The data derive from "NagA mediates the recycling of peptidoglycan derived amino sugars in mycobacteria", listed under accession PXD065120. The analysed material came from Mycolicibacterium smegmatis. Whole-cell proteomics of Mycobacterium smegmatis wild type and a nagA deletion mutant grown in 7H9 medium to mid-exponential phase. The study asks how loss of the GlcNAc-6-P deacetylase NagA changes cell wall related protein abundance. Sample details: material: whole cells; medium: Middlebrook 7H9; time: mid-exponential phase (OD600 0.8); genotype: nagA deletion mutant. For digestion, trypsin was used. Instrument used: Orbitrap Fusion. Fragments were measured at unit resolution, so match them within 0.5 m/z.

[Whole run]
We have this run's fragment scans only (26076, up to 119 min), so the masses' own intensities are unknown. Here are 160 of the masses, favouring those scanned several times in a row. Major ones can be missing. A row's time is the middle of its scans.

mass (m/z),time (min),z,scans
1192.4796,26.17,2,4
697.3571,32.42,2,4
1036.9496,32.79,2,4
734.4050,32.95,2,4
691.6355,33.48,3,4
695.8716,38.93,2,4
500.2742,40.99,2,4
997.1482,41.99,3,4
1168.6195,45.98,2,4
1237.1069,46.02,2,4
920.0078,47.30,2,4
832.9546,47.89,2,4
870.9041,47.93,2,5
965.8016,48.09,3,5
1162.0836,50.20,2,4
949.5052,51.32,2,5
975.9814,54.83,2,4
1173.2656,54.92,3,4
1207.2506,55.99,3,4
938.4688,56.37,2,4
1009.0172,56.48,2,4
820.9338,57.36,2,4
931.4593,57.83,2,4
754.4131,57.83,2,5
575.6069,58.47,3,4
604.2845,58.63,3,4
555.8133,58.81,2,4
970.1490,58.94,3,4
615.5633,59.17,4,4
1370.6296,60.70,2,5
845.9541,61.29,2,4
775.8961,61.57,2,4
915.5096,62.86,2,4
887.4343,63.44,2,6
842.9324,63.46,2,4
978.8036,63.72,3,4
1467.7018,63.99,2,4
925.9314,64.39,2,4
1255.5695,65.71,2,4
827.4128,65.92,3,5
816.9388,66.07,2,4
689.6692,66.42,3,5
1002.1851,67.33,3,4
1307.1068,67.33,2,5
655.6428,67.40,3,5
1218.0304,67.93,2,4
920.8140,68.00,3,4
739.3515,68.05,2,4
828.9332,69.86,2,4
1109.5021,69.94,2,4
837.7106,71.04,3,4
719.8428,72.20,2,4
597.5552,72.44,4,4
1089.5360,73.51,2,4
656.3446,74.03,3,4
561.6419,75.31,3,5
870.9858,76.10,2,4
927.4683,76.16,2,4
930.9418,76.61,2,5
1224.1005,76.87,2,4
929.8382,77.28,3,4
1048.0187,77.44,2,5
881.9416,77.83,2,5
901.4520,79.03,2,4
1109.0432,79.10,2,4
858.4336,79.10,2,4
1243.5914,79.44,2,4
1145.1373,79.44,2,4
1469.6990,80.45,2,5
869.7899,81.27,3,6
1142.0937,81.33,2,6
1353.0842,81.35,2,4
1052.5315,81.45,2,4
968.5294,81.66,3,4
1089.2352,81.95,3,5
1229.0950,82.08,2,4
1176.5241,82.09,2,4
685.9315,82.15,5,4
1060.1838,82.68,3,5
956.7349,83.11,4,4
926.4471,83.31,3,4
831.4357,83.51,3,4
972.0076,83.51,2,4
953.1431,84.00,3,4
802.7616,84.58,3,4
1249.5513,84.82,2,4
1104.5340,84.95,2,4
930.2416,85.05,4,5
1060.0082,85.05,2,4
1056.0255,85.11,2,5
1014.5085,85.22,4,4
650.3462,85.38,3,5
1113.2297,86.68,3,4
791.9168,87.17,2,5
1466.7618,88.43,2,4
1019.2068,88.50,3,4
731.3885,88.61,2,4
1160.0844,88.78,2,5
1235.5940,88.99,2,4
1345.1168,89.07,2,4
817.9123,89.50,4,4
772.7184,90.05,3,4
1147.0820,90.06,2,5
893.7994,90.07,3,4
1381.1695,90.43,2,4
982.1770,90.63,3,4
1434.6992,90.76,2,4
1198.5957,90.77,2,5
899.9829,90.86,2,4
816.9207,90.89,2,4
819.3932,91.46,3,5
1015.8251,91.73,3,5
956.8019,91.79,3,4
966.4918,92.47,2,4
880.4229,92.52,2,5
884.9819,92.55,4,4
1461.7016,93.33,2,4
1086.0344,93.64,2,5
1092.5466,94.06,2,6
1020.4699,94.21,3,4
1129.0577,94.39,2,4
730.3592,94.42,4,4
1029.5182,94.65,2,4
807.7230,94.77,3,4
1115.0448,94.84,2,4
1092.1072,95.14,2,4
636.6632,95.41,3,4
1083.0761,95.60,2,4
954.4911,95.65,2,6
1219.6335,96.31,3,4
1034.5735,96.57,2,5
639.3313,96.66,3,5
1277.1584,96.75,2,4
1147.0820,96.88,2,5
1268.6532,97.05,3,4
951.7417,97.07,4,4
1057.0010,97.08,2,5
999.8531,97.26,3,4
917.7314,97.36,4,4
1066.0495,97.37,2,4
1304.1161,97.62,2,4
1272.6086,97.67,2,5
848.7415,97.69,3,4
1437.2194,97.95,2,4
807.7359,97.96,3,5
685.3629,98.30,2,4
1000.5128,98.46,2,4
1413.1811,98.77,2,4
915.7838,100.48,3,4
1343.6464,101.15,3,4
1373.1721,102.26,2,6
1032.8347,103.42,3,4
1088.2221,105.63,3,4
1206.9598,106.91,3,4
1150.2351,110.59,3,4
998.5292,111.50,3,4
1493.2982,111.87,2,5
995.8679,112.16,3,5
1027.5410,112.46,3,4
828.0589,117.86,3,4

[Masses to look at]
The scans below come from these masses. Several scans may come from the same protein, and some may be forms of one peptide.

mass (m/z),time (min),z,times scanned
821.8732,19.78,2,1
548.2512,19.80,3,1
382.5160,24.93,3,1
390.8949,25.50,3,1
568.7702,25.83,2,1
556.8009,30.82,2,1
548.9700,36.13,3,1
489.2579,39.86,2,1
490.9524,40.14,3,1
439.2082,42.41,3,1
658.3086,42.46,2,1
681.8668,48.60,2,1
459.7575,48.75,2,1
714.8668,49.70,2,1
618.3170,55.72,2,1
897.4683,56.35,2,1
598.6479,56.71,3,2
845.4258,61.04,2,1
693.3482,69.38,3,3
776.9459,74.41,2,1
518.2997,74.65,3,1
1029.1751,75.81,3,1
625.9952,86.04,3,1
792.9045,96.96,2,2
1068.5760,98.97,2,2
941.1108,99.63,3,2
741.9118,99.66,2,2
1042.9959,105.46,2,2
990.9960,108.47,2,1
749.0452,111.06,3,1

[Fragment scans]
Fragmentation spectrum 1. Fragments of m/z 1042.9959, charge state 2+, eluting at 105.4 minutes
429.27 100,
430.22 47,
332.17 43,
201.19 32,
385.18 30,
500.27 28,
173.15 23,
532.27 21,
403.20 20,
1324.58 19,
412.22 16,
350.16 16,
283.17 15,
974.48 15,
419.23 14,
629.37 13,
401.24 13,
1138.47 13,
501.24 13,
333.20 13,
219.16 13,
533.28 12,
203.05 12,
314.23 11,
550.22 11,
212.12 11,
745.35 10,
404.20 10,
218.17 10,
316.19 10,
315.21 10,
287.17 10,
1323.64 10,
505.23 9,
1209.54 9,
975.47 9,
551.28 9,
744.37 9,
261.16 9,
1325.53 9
Suggested sequence: SLMAFLVDAYTEDEAPNAK
Probability correct: 98%
Could also be: none close
Protein: Glycine--tRNA ligase (glyS, A0R0R9)
Fragment ions: 173.15 a2, 201.19 b2, 218.17 y2, 314.23 y3-H2O or b3-H2O, 332.17 y3 or b3, 385.18 b4-H2O, 403.20 b4, 412.22 y4-NH3, 429.27 y4, 500.27 y5, 501.24 y5 isotope, 532.27 b5-H2O, 550.22 b5, 629.37 y6, 744.37 y7 or b7-H2O, 974.48 y9, 975.47 y9 isotope, 1323.64 y12 or b12-H2O

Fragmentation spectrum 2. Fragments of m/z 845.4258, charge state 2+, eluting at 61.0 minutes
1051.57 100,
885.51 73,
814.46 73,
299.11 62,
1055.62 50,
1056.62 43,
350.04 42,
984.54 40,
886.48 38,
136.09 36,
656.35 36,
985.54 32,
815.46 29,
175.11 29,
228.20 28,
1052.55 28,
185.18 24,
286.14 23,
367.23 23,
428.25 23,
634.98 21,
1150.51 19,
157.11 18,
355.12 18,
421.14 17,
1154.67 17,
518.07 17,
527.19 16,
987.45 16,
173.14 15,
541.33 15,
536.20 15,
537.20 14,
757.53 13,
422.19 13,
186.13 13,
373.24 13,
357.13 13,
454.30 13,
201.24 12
Suggested sequence: ADYADVAVAGTPGEVVR
Probability correct: 99%
Could also be: none close
Protein: Luciferase-like domain-containing protein (MSMEG_1475, A0QSG9)
Fragment ions: 136.09 Y immonium, 157.11 y1-H2O, 175.11 y1, 350.04 b3, 373.24 y3, 421.14 b4, 518.07 b5-H2O, 536.20 b5, 541.33 y5-H2O, 656.35 y6, 757.53 y7, 814.46 y8, 815.46 y8 isotope, 885.51 y9, 886.48 y9 isotope, 984.54 y10, 985.54 y10 isotope, 1055.62 y11, 1056.62 y11 isotope, 1154.67 y12

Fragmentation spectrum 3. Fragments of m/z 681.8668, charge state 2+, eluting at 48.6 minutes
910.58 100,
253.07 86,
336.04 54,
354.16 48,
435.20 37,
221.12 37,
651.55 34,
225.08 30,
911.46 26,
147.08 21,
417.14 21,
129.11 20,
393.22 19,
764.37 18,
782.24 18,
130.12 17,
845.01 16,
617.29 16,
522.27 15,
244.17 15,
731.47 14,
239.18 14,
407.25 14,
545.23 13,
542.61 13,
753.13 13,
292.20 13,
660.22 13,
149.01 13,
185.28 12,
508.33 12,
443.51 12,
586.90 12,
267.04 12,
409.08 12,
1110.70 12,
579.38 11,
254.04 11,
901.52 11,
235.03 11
Suggested sequence: DHTVPPVVEELK
Probability correct: 99%
Could also be: none close
Protein: Acyl-CoA dehydrogenase (MSMEG_0102, A0QNN0)
Fragment ions: 129.11 y1-H2O, 147.08 y1, 225.08 a2, 235.03 b2-H2O, 253.07 b2, 336.04 b3-H2O, 354.16 b3, 407.25 y7 2+, 435.20 b4-H2O, 522.27 a5, 617.29 y5, 910.58 y8, 911.46 y8 isotope, 1110.70 y10

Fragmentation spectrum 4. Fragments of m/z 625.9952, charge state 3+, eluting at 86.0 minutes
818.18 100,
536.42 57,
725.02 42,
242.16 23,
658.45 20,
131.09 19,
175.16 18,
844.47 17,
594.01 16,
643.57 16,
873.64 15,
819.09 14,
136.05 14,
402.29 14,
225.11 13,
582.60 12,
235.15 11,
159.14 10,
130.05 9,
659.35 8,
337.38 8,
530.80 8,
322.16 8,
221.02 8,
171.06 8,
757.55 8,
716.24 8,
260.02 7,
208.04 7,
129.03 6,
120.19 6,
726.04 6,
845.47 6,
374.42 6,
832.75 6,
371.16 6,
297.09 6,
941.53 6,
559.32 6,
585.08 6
Suggested sequence: LQWYVDLGIDRDNLR
Probability correct: 99%
Could also be: none close
Protein: Glycine--tRNA ligase (glyS, A0R0R9)
Fragment ions: 136.05 Y immonium, 159.14 W immonium, 175.16 y1, 225.11 b2-NH3, 242.16 b2, 337.38 y5 2+, 402.29 y3, 536.42 y9 2+, 594.01 y10 2+, 643.57 y11 2+, 725.02 y12 2+, 818.18 y13 2+, 941.53 y8-NH3

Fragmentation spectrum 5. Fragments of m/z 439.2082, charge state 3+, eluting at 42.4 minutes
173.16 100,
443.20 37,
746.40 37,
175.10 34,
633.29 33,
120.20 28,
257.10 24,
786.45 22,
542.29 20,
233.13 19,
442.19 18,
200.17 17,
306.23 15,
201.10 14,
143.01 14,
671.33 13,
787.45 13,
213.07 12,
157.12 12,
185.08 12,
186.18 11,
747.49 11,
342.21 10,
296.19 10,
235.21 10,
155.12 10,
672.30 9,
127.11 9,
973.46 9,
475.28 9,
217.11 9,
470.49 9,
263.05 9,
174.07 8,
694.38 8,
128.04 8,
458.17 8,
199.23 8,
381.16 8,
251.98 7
Suggested sequence: LFDGPDEVHMR
Probability correct: 99%
Could also be: none close
Protein: Acyl-CoA dehydrogenase (MSMEG_0102, A0QNN0)
Fragment ions: 120.20 F immonium, 157.12 y1-H2O, 175.10 y1, 217.11 b4 2+, 233.13 a2, 263.05 y6 3+, 306.23 y2, 442.19 y7 2+, 443.20 y3, 542.29 y4, 671.33 y5, 786.45 y6, 787.45 y6 isotope

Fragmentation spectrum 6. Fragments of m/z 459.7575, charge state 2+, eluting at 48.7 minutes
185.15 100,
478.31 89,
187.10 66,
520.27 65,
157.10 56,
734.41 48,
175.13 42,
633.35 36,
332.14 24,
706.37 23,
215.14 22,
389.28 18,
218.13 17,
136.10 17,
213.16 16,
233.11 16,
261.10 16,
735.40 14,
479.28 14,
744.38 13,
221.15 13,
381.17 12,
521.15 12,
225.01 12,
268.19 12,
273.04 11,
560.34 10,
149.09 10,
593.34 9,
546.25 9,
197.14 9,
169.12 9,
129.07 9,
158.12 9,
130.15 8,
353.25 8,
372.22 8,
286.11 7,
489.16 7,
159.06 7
Suggested sequence: ALTLMVDR
Probability correct: 99%
Could also be: none close
Protein: Acyl-CoA dehydrogenase (MSMEG_0102, A0QNN0)
Fragment ions: 157.10 a2 or y1-H2O, 175.13 y1, 185.15 b2, 268.19 b3-H2O, 286.11 b3, 372.22 y3-NH3, 381.17 b4-H2O, 389.28 y3, 520.27 y4, 521.15 y4 isotope, 633.35 y5, 734.41 y6, 735.40 y6 isotope, 744.38 b7

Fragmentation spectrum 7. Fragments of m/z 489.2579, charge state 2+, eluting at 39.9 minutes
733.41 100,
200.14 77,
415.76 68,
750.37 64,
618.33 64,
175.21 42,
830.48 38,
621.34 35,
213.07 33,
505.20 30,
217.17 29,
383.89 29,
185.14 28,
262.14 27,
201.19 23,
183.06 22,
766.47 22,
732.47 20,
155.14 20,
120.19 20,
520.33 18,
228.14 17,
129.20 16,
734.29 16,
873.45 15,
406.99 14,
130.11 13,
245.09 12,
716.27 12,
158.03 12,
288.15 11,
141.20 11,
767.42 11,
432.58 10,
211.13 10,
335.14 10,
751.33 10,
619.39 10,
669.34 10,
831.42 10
Suggested sequence: NIETTMLR
Probability correct: 99%
Could also be: none close
Protein: Acyl-CoA dehydrogenase (MSMEG_0102, A0QNN0)
Fragment ions: 158.03 y1-NH3, 175.21 y1, 200.14 a2, 211.13 b2-NH3, 228.14 b2, 288.15 y2, 520.33 y4, 621.34 y5, 750.37 y6, 751.33 y6 isotope

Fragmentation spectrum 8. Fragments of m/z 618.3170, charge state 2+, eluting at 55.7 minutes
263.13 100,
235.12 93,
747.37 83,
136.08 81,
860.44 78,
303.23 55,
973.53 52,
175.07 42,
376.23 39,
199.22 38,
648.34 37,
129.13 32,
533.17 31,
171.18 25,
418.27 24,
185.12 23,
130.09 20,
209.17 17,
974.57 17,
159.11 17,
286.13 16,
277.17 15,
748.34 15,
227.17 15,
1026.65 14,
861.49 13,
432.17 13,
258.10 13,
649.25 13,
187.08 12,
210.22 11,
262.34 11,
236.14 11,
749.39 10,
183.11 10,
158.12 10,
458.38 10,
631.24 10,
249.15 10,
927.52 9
Suggested sequence: VYLIVDDDGAR
Probability correct: 99%
Could also be: none close
Protein: Luciferase-like domain-containing protein (MSMEG_1475, A0QSG9)
Fragment ions: 136.08 Y immonium, 158.12 y1-NH3, 175.07 y1, 235.12 a2, 258.10 y5-H2O 2+, 263.13 b2, 286.13 y3-NH3, 303.23 y3, 376.23 b3, 418.27 y4, 533.17 y5, 631.24 y6-NH3, 648.34 y6, 649.25 y6 isotope, 747.37 y7, 748.34 y7 isotope, 860.44 y8, 861.49 y8 isotope, 973.53 y9, 974.57 y9 isotope

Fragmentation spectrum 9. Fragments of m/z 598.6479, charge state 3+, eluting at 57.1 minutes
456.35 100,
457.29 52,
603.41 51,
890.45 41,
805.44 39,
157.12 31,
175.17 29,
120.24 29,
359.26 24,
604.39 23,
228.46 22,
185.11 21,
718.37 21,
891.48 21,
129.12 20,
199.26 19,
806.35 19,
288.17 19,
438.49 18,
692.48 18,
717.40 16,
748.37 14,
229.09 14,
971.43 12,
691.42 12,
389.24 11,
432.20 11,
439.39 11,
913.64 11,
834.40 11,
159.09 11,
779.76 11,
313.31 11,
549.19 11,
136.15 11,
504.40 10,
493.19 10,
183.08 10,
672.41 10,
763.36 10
Suggested sequence: AIQVHGAAGVGDDFPLAR
Probability correct: 99%
Could also be: none close
Protein: Acyl-CoA dehydrogenase (MSMEG_0102, A0QNN0)
Fragment ions: 120.24 F immonium, 157.12 a2 or y1-H2O, 175.17 y1, 185.11 b2, 229.09 y2-NH3, 313.31 b3, 359.26 y3, 456.35 y4, 549.19 b5, 603.41 y5, 604.39 y5 isotope, 718.37 y6, 748.37 b8, 805.44 b9 or y16 2+, 890.45 y8, 891.48 y8 isotope

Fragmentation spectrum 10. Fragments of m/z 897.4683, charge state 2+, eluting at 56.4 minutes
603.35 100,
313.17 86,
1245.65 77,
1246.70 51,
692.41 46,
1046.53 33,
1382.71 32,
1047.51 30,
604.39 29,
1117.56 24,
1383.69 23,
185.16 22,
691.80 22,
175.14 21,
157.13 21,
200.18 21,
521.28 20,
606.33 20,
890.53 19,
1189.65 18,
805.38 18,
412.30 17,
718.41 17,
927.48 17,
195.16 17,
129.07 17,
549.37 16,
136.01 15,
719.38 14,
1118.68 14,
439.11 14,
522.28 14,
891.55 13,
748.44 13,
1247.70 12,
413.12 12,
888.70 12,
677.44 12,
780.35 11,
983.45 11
Same neutral mass as scan 9, at another charge. The peaks in common include scan 9's b2, b3, b5, b8, y1, y5, y6 and y8.
Suggested sequence: AIQVHGAAGVGDDFPLAR
Probability correct: 99%
Could also be: none close
Protein: Acyl-CoA dehydrogenase (MSMEG_0102, A0QNN0)
Fragment ions: 157.13 a2 or y1-H2O, 175.14 y1, 185.16 b2, 313.17 b3, 412.30 b4, 521.28 a5, 549.37 b5, 603.35 y5, 604.39 y5 isotope, 606.33 b6, 677.44 b7, 691.80 y14 2+, 718.41 y6, 748.44 b8, 805.38 b9 or y16 2+, 888.70 precursor-H2O 2+, 890.53 y8, 891.55 y8 isotope, 1046.53 y10, 1117.56 y11, 1118.68 y11 isotope, 1245.65 y13, 1246.70 y13 isotope, 1382.71 y14, 1383.69 y14 isotope

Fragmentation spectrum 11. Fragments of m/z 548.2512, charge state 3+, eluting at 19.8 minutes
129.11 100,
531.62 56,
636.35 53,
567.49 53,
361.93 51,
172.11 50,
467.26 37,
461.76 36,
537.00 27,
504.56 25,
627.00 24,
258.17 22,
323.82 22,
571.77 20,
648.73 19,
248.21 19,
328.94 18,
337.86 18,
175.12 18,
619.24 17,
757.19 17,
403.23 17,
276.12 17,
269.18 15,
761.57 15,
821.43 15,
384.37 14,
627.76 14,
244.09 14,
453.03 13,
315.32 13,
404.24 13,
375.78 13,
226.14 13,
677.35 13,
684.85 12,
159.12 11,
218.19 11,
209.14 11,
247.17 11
Suggested sequence: HRQDHMQEAYAEK
Probability correct: 99%
Could also be: none close
Protein: Glycine--tRNA ligase (glyS, A0R0R9)
Fragment ions: 129.11 y1-H2O, 258.17 y2-H2O, 269.18 b4 2+ or b6 3+, 276.12 y2, 337.86 b5 2+, 403.23 b6 2+, 467.26 b7 2+, 531.62 b8 2+, 567.49 b9 2+, 648.73 b10 2+

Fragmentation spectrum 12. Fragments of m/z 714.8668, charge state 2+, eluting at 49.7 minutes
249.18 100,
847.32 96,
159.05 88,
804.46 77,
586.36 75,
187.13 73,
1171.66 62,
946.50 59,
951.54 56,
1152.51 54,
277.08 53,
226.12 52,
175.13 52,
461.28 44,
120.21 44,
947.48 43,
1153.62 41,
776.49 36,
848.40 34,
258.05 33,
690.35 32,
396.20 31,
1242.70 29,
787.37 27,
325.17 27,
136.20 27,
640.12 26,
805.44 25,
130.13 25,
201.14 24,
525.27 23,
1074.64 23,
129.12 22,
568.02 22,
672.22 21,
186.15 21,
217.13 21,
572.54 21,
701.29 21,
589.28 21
Suggested sequence: SVAPQVAC[Carbamidomethyl]NVLDR
Probability correct: 99%
Could also be: none close
Protein: Acyl-CoA dehydrogenase (MSMEG_0102, A0QNN0)
Fragment ions: 159.05 a2, 175.13 y1, 187.13 b2, 258.05 b3, 586.36 y10 2+, 776.49 y6, 847.32 y7, 848.40 y7 isotope, 946.50 y8, 947.48 y8 isotope, 1074.64 y9, 1171.66 y10, 1242.70 y11

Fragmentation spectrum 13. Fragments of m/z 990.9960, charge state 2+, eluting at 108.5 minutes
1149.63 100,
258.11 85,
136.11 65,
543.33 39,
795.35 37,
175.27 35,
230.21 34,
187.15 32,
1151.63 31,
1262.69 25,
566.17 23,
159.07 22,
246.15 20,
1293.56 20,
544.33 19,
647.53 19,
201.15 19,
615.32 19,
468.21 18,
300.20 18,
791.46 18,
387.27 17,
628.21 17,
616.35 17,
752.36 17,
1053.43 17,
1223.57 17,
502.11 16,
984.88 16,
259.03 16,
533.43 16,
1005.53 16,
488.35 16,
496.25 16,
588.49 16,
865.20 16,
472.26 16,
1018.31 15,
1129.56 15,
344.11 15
Suggested sequence: DIGSC[Carbamidomethyl]WIGSTIFAADLVR
Probability correct: 90%
Could also be: none close
Protein: Bifunctional F420 biosynthesis protein FbiB (fbiB, A0QTG1)
Fragment ions: 159.07 W immonium, 175.27 y1, 201.15 a2, 258.11 a3, 387.27 y3, 791.46 y7, 1005.53 y9, 1149.63 y11, 1262.69 y12

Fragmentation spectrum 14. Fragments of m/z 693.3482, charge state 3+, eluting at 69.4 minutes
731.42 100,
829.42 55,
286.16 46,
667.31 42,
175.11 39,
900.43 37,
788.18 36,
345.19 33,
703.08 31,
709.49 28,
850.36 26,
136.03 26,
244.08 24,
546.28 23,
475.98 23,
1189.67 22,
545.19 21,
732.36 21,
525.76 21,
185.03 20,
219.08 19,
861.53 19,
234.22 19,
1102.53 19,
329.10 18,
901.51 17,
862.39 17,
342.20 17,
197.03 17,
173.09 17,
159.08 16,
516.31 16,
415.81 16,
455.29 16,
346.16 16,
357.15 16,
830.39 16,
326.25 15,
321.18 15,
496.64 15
Suggested sequence: LGDAFLGAGSSTTAHFAEAVR
Probability correct: 99%
Could also be: none close
Protein: Luciferase-like domain-containing protein (MSMEG_1475, A0QSG9)
Fragment ions: 173.09 y3 2+, 175.11 y1, 286.16 b3, 345.19 y3, 357.15 b4, 525.76 y16 3+, 545.19 y5, 667.31 y13 2+, 703.08 y14 2+, 731.42 y15 2+, 788.18 y16 2+, 829.42 y7, 830.39 y7 isotope, 861.53 y17 2+, 900.43 y8, 901.51 y8 isotope, 1102.53 y10, 1189.67 y11

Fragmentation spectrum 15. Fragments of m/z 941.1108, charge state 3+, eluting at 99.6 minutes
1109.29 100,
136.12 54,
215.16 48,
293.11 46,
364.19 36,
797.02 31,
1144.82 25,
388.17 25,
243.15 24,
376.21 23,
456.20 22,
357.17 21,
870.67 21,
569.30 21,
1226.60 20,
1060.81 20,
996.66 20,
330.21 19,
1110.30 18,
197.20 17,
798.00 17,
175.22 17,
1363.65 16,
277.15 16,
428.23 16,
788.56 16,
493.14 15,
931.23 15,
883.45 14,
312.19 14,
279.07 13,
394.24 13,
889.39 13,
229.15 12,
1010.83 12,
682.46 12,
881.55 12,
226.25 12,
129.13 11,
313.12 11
Suggested sequence: LTDFMVEFVFPAEAEYHAYREEK
Probability correct: 60%
Could also be: none close
Protein: Acyl-CoA dehydrogenase (MSMEG_0102, A0QNN0), if the peptide is right
Fragment ions: 129.13 y1-H2O, 136.12 Y immonium, 197.20 b2-H2O, 215.16 b2, 312.19 b3-H2O, 330.21 b3, 388.17 y3-NH3, 797.02 y13 2+, 870.67 y14 2+

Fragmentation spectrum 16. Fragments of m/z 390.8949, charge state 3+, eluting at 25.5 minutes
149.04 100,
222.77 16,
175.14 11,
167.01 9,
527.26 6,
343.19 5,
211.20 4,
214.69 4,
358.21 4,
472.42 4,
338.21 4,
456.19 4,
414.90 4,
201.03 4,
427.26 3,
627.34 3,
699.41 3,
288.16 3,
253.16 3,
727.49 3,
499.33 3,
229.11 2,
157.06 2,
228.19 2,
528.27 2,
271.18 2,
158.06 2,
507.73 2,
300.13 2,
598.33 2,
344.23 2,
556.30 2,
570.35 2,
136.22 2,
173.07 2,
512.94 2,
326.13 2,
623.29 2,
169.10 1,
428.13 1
Suggested sequence: ARDLAAELRR
Probability correct: 99%
Could also be: none close
Protein: Glycine--tRNA ligase (glyS, A0R0R9)
Fragment ions: 175.14 y1, 211.20 b2-NH3, 222.77 y3 2+, 228.19 b2, 343.19 b3, 358.21 y6 2+, 414.90 y7 2+, 427.26 y3-NH3, 456.19 b4, 472.42 y8 2+, 527.26 b5, 528.27 b5 isotope, 598.33 b6, 627.34 y5-NH3, 727.49 b7

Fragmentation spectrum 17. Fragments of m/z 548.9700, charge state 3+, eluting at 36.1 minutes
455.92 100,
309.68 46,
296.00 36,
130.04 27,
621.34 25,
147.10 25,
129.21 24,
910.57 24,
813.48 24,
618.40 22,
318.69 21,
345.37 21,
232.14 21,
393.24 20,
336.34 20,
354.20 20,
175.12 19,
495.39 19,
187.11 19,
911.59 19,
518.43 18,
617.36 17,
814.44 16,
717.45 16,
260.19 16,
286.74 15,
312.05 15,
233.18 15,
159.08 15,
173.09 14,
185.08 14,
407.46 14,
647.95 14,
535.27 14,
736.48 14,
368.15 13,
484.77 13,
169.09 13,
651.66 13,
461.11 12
Against scan 3, the neutral mass is about 282.17 Da heavier. Recurring here: scan 3's y1, y5, y7 2+ and y8. Moved by the same mass: scan 3's b2 to 535.27 (b5 here).
Suggested sequence: GPKDHTVPPVVEELK
Probability correct: 99%
Could also be: none close
Protein: Acyl-CoA dehydrogenase (MSMEG_0102, A0QNN0)
Fragment ions: 147.10 y1, 260.19 y2, 309.68 y5 2+ or b6-H2O 2+, 318.69 b6 2+, 368.15 b7 2+, 407.46 y7 2+, 455.92 y8 2+, 518.43 y4, 535.27 b5, 617.36 y5, 618.40 b6-H2O, 813.48 y7, 910.57 y8

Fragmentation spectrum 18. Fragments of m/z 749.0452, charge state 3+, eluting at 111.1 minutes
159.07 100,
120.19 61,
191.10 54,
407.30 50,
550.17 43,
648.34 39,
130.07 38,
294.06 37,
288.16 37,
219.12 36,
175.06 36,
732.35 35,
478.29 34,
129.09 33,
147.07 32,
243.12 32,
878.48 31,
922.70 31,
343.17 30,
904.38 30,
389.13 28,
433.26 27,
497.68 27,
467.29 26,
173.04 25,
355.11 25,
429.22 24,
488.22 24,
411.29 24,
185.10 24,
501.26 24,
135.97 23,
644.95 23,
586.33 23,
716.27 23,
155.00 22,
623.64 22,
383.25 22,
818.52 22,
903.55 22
Suggested sequence: AFGVDPSTFIANFTEGLALM[Oxidation]K
Probability correct: 90%
Could also be: none close
Protein: Luciferase-like domain-containing protein (MSMEG_1475, A0QSG9)
Fragment ions: 120.19 F immonium, 129.09 y1-H2O, 147.07 y1, 191.10 a2, 219.12 b2, 294.06 y2, 389.13 y3-H2O or y7 2+, 407.30 y3, 478.29 y4, 648.34 y6, 878.48 y8, 904.38 b9-H2O

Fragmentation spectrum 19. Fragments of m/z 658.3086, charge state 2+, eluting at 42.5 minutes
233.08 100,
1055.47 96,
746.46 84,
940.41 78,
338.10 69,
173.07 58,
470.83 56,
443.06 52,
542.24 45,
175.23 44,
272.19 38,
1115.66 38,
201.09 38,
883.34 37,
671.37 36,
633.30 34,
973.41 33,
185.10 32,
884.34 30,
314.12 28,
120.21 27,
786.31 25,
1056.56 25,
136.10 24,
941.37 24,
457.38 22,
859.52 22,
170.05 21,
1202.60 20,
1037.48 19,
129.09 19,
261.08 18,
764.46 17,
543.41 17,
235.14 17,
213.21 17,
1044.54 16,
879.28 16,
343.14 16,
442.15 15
Same neutral mass as scan 5, in a different charge state and at about the same time. Recurring here: scan 5's y1, y3, y4, y5, y6 and y7 2+.
Suggested sequence: LFDGPDEVHMR
Probability correct: 99%
Could also be: none close
Protein: Acyl-CoA dehydrogenase (MSMEG_0102, A0QNN0)
Fragment ions: 120.21 F immonium, 175.23 y1, 233.08 a2, 261.08 b2, 442.15 y7 2+, 443.06 y3, 470.83 y8 2+, 542.24 y4, 543.41 y4 isotope, 671.37 y5, 786.31 y6, 883.34 y7, 940.41 y8, 941.37 y8 isotope, 1037.48 y9-H2O, 1055.47 y9, 1056.56 y9 isotope, 1202.60 y10

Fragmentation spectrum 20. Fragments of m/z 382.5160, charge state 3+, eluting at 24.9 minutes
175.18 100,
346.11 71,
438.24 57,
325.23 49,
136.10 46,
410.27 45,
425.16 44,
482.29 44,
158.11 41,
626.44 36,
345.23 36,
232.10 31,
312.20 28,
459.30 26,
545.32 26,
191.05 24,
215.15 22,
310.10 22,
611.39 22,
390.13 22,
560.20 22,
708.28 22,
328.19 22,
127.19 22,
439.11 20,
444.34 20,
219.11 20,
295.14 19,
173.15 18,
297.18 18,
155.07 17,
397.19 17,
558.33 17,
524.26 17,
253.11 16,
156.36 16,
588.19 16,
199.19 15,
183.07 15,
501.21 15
Suggested sequence: DGDHYVINGR
Probability correct: 99%
Could also be: none close
Protein: Acyl-CoA dehydrogenase (MSMEG_0102, A0QNN0)
Fragment ions: 136.10 Y immonium, 155.07 b2-H2O, 158.11 y1-NH3, 173.15 b2, 175.18 y1, 215.15 y2-NH3, 232.10 y2, 325.23 y8 3+, 328.19 y3-H2O, 346.11 y3, 397.19 a4, 425.16 b4, 459.30 y4, 558.33 y5, 588.19 b5

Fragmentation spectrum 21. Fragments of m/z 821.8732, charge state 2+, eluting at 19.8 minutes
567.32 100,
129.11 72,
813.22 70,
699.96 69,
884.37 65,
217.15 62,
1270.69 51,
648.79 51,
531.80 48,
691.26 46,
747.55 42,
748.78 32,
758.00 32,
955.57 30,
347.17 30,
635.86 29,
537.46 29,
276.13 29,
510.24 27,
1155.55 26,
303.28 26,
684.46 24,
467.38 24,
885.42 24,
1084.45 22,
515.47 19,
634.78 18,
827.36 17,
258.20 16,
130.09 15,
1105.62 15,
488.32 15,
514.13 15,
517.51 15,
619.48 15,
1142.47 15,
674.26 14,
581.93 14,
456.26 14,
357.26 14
The same neutral mass as scan 11, at another charge and at about the same time. The peaks in common include that scan's b7 2+, b8 2+, b9 2+ and b10 2+.
Suggested sequence: HRQDHMQEAYAEK
Probability correct: 99%
Could also be: none close
Protein: Glycine--tRNA ligase (glyS, A0R0R9)
Fragment ions: 129.11 y1-H2O, 258.20 y2-H2O, 276.13 y2 or b2-H2O, 347.17 y3, 467.38 b7 2+, 510.24 y4, 531.80 b8 2+, 537.46 b4, 567.32 b9 2+, 648.79 b10 2+, 674.26 b5, 684.46 b11 2+, 813.22 precursor-H2O 2+

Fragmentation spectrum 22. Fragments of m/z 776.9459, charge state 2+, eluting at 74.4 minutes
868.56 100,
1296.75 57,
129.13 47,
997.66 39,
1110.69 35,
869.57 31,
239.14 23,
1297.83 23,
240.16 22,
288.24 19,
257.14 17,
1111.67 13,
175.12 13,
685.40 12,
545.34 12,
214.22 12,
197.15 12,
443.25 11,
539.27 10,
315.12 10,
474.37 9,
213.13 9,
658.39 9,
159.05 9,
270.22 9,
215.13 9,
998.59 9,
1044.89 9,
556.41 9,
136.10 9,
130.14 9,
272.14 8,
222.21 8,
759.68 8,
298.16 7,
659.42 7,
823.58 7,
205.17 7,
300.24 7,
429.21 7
Suggested sequence: KQWLEPLLAGEIR
Probability correct: 99%
Could also be: none close
Protein: Acyl-CoA dehydrogenase (MSMEG_0102, A0QNN0)
Fragment ions: 159.05 W immonium, 175.12 y1, 239.14 b2-H2O, 257.14 b2, 270.22 y2-H2O, 288.24 y2, 443.25 b3, 474.37 y4, 539.27 b4-NH3, 545.34 y5, 556.41 b4, 658.39 y6, 685.40 b5, 868.56 y8, 869.57 y8 isotope, 997.66 y9, 998.59 y9 isotope, 1110.69 y10, 1111.67 y10 isotope, 1296.75 y11, 1297.83 y11 isotope

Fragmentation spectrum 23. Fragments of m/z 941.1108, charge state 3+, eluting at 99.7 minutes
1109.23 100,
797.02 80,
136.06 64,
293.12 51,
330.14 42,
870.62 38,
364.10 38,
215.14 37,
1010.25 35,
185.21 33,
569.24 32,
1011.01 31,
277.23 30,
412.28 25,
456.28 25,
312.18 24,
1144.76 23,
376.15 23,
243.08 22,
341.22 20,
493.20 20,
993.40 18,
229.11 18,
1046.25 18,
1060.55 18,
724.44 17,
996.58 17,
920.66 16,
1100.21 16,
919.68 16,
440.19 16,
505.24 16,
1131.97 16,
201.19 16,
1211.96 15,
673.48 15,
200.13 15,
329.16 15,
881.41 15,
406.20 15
Suggested sequence: LTDFMVEFVFPAEAEYHAYREEK
Probability correct: 90%
Could also be: none close
Protein: Acyl-CoA dehydrogenase (MSMEG_0102, A0QNN0)
Fragment ions: 136.06 Y immonium, 215.14 b2, 312.18 b3-H2O, 330.14 b3, 724.44 y5, 797.02 y13 2+, 870.62 y14 2+, 993.40 y16 2+

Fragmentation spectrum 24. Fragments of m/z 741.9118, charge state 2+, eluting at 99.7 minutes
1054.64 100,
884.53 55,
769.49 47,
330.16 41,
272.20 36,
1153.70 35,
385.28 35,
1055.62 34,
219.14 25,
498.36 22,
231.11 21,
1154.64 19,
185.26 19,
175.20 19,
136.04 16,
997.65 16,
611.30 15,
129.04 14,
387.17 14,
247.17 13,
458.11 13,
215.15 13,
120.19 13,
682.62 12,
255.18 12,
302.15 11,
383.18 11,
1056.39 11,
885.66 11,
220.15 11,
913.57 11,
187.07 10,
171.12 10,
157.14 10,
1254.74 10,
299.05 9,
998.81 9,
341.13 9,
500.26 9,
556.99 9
Suggested sequence: DDVVGLDSAIILPR
Probability correct: 99%
Could also be: none close
Protein: Glycine--tRNA ligase (glyS, A0R0R9)
Fragment ions: 157.14 y1-H2O, 175.20 y1, 231.11 b2, 255.18 y2-NH3, 272.20 y2, 302.15 a3, 330.16 b3, 385.28 y3, 498.36 y4, 611.30 y5, 682.62 y6, 769.49 y7, 884.53 y8, 885.66 y8 isotope, 997.65 y9, 998.81 y9 isotope, 1054.64 y10, 1055.62 y10 isotope, 1153.70 y11, 1154.64 y11 isotope

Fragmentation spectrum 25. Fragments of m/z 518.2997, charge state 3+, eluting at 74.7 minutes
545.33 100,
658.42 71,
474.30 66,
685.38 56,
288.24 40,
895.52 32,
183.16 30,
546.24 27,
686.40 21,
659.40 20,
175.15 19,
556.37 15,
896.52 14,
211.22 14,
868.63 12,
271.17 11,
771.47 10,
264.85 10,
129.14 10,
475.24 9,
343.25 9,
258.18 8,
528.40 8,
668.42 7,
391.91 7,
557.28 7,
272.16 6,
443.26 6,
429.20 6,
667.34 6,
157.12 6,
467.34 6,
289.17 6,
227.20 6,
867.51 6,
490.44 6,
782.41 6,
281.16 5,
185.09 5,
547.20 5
Same neutral mass as scan 22, at another charge and at about the same time. Shared peaks include that scan's b4, b5, y1, y2, y4, y5, y6 and y8.
Suggested sequence: KQWLEPLLAGEIR
Probability correct: 99%
Could also be: none close
Protein: Acyl-CoA dehydrogenase (MSMEG_0102, A0QNN0)
Fragment ions: 129.14 b2 2+, 157.12 y1-H2O, 175.15 y1, 271.17 y2-NH3, 288.24 y2, 343.25 b5 2+, 391.91 b6 2+, 443.26 b3, 474.30 y4, 475.24 y4 isotope, 490.44 y9-H2O 2+, 545.33 y5, 546.24 y5 isotope, 556.37 b4, 557.28 b4 isotope, 658.42 y6, 659.40 y6 isotope, 667.34 b5-H2O, 668.42 b5-NH3, 685.38 b5, 686.40 b5 isotope, 771.47 y7, 782.41 b6, 868.63 y8, 895.52 b7, 896.52 b7 isotope

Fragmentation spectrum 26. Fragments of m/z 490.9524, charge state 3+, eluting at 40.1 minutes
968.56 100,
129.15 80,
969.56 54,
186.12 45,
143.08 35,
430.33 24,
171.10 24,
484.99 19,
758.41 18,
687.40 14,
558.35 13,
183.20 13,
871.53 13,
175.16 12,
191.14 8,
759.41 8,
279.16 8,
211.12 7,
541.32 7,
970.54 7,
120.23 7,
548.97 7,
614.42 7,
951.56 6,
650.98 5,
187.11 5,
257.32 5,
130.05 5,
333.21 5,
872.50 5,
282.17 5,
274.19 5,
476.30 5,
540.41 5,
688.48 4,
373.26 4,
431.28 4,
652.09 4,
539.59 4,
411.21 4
Suggested sequence: VAFGKPLAEQGVVR
Probability correct: 99%
Could also be: none close
Protein: Acyl-CoA dehydrogenase (MSMEG_0102, A0QNN0)
Fragment ions: 120.23 F immonium, 143.08 a2, 171.10 b2, 175.16 y1, 274.19 y2, 373.26 y3, 430.33 y4, 431.28 y4 isotope, 548.97 y10 2+, 558.35 y5, 650.98 y12 2+, 687.40 y6, 688.48 y6 isotope, 758.41 y7, 759.41 y7 isotope, 871.53 y8, 872.50 y8 isotope, 951.56 y9-NH3, 968.56 y9, 969.56 y9 isotope

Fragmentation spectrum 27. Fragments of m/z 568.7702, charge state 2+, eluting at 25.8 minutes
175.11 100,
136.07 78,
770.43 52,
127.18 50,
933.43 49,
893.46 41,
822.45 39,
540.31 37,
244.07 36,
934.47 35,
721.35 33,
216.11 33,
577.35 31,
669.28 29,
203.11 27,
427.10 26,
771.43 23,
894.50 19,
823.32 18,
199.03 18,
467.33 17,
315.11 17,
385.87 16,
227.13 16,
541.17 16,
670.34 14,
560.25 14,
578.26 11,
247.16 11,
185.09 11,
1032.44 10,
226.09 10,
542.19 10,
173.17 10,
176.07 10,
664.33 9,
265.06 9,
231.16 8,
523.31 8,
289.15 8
Suggested sequence: NEATGSPTGFR
Probability correct: 99%
Could also be: none close
Protein: Dihydrodipicolinate reductase (MSMEG_0894, A0QQV9)
Fragment ions: 175.11 y1, 216.11 a2, 226.09 b2-H2O, 227.13 b2-NH3, 244.07 b2, 289.15 y5 2+, 315.11 b3, 577.35 y5, 578.26 y5 isotope, 664.33 y6, 721.35 y7, 822.45 y8, 823.32 y8 isotope, 893.46 y9, 894.50 y9 isotope

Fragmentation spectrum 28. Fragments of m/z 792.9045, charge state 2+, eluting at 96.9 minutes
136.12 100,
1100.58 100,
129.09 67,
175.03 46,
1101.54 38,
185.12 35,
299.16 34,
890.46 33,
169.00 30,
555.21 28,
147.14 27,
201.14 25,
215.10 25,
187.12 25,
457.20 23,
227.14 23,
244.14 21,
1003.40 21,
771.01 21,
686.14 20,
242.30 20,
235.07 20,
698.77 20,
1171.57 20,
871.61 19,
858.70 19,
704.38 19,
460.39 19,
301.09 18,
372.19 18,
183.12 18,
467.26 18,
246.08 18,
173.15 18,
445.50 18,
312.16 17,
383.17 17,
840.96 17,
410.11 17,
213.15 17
Suggested sequence: GAGDLAPLWSDDVLR
Probability correct: 99%
Could also be: none close
Protein: Amidohydrolase 3 (MSMEG_2431, A0QV33)
Fragment ions: 129.09 b2, 175.03 y1, 301.09 b4, 457.20 a6, 467.26 b6-H2O, 704.38 y6, 890.46 y7, 1003.40 y8, 1100.58 y9, 1101.54 y9 isotope, 1171.57 y10

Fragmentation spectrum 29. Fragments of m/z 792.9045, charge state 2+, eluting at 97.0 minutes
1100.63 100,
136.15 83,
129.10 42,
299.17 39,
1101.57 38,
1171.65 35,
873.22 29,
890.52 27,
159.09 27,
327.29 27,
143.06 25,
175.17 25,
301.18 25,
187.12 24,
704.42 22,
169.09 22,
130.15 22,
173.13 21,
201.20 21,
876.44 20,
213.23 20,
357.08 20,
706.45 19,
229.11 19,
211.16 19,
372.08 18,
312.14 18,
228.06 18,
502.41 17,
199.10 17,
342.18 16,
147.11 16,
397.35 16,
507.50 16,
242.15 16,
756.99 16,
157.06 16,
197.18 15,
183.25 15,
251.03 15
The same precursor as scan 28 and at about the same time. Recurring here: scan 28's b2, b4, y1, y6, y7, y9 and y10.
Suggested sequence: GAGDLAPLWSDDVLR
Probability correct: 99%
Could also be: none close
Protein: Amidohydrolase 3 (MSMEG_2431, A0QV33)
Fragment ions: 129.10 b2, 159.09 W immonium, 169.09 b3-NH3, 175.17 y1, 301.18 b4, 502.41 y4, 704.42 y6, 890.52 y7, 1100.63 y9, 1101.57 y9 isotope, 1171.65 y10

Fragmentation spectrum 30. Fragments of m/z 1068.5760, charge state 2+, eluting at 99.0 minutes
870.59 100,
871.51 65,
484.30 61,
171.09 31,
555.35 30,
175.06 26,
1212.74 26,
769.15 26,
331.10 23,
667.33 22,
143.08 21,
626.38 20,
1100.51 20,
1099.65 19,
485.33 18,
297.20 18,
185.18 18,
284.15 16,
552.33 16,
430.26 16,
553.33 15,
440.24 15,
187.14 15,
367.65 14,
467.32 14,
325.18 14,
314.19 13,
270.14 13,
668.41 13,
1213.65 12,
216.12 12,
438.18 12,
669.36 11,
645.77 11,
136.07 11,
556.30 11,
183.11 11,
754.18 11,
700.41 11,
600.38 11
Suggested sequence: AVVSQDPGGLINDPFAAPLVR
Probability correct: 99%
Could also be: none close
Protein: Putative S-adenosyl-L-methionine-dependent methyltransferase MSMEG_1479/MSMEI_1443 (MSMEG_1479, A0QSH3)
Fragment ions: 143.08 a2, 171.09 b2, 175.06 y1, 270.14 b3, 467.32 b5-H2O or y4-NH3, 484.30 y4, 555.35 y5, 556.30 y5 isotope, 600.38 b6, 626.38 y6, 754.18 b8, 769.15 y15 2+, 870.59 y8, 871.51 y8 isotope, 1099.65 y10, 1212.74 y11, 1213.65 y11 isotope

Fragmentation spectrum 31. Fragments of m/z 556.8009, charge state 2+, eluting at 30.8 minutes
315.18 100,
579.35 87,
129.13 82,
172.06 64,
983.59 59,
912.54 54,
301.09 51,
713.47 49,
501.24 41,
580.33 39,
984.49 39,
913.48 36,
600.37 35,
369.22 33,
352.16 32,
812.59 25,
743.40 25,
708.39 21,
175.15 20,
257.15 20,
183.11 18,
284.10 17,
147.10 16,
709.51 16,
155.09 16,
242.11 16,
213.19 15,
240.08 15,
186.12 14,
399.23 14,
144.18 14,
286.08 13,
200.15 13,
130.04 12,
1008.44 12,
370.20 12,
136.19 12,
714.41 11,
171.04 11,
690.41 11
Suggested sequence: LADVNVPGAEK
Probability correct: 90%
Could also be: none close
Protein: LppK (MSMEI_3815, I7FNJ3)
Fragment ions: 129.13 y1-H2O, 147.10 y1, 301.09 y6 2+, 399.23 b4, 501.24 y5, 600.37 y6

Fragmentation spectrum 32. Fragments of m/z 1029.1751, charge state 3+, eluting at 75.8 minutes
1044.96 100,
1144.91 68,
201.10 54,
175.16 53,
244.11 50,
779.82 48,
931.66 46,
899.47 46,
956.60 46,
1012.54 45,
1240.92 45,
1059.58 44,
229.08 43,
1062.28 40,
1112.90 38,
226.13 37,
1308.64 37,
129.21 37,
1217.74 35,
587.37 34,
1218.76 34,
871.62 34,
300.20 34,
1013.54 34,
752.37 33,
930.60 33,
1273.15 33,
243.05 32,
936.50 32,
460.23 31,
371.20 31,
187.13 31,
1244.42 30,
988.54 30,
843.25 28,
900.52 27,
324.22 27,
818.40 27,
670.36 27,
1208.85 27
Suggested sequence: EVIEAGAQTVLLNPTGVDVAEDREQM[Oxidation]ER
Probability correct: 90%
Could also be: none close
Protein: Luciferase-like domain-containing protein (MSMEG_1475, A0QSG9)
Fragment ions: 175.16 y1, 201.10 a2, 226.13 y3 2+, 229.08 b2, 324.22 b3-H2O, 670.36 b7, 899.47 b9, 900.52 b9 isotope, 931.66 y16 2+, 1044.96 y18 2+ or b21-H2O 2+, 1144.91 y20 2+, 1208.85 y21 2+, 1244.42 y22 2+, 1308.64 y24 2+

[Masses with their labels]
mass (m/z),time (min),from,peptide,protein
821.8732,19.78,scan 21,HRQDHMQEAYAEK,glyS
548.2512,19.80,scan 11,HRQDHMQEAYAEK,glyS
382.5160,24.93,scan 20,DGDHYVINGR,Acyl-CoA dehydrogenase (A0QNN0)
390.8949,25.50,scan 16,ARDLAAELRR,glyS
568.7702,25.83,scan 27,NEATGSPTGFR,Dihydrodipicolinate reductase (A0QQV9)
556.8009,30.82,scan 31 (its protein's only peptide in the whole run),LADVNVPGAEK,LppK (I7FNJ3) (rests on one peptide)
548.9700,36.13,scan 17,GPKDHTVPPVVEELK,Acyl-CoA dehydrogenase (A0QNN0)
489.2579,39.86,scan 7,NIETTMLR,Acyl-CoA dehydrogenase (A0QNN0)
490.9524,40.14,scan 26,VAFGKPLAEQGVVR,Acyl-CoA dehydrogenase (A0QNN0)
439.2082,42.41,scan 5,LFDGPDEVHMR,Acyl-CoA dehydrogenase (A0QNN0)
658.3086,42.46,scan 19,LFDGPDEVHMR,Acyl-CoA dehydrogenase (A0QNN0)
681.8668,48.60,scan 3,DHTVPPVVEELK,Acyl-CoA dehydrogenase (A0QNN0)
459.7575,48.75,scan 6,ALTLMVDR,Acyl-CoA dehydrogenase (A0QNN0)
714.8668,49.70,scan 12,SVAPQVAC[Carbamidomethyl]NVLDR,Acyl-CoA dehydrogenase (A0QNN0)
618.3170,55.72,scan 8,VYLIVDDDGAR,Luciferase-like domain-containing protein (A0QSG9)
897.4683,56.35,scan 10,AIQVHGAAGVGDDFPLAR,Acyl-CoA dehydrogenase (A0QNN0)
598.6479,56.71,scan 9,AIQVHGAAGVGDDFPLAR,Acyl-CoA dehydrogenase (A0QNN0)
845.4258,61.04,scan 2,ADYADVAVAGTPGEVVR,Luciferase-like domain-containing protein (A0QSG9)
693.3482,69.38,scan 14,LGDAFLGAGSSTTAHFAEAVR,Luciferase-like domain-containing protein (A0QSG9)
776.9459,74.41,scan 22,KQWLEPLLAGEIR,Acyl-CoA dehydrogenase (A0QNN0)
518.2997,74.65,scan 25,KQWLEPLLAGEIR,Acyl-CoA dehydrogenase (A0QNN0)
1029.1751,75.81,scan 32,EVIEAGAQTVLLNPTGVDVAEDREQM[Oxidation]ER,Luciferase-like domain-containing protein (A0QSG9)
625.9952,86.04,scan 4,LQWYVDLGIDRDNLR,glyS
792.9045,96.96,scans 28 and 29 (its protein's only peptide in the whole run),GAGDLAPLWSDDVLR,Amidohydrolase 3 (A0QV33) (rests on one peptide)
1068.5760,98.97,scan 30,AVVSQDPGGLINDPFAAPLVR,MSMEG_1479
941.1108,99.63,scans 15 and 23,LTDFMVEFVFPAEAEYHAYREEK,Acyl-CoA dehydrogenase (A0QNN0)
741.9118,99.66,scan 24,DDVVGLDSAIILPR,glyS
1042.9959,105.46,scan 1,SLMAFLVDAYTEDEAPNAK,glyS
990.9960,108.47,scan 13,DIGSC[Carbamidomethyl]WIGSTIFAADLVR,fbiB
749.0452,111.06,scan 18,AFGVDPSTFIANFTEGLALM[Oxidation]K,Luciferase-like domain-containing protein (A0QSG9)

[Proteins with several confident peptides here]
- Scans 1, 4, 11, 16, 21 and 24: 5 peptides of Glycine--tRNA ligase (glyS, A0R0R9). These scans cover residues 58-71, 97-109, 236-250, 330-348 and 383-392 of its 461 residues.
- Scans 2, 8, 14, 18 and 32: 5 peptides of Luciferase-like domain-containing protein (MSMEG_1475, A0QSG9). These scans cover residues 129-149, 200-220, 242-252, 269-285 and 289-316 of its 326 residues.
- Scans 3, 5, 6, 7, 9, 10, 12, 17, 19, 20, 22, 23, 25 and 26: 11 peptides of Acyl-CoA dehydrogenase (MSMEG_0102, A0QNN0). These scans cover residues 19-56, 121-133, 150-167, 275-282, 287-300, 341-371 and 381-391 of its 411 residues. Scan 15 may belong here too.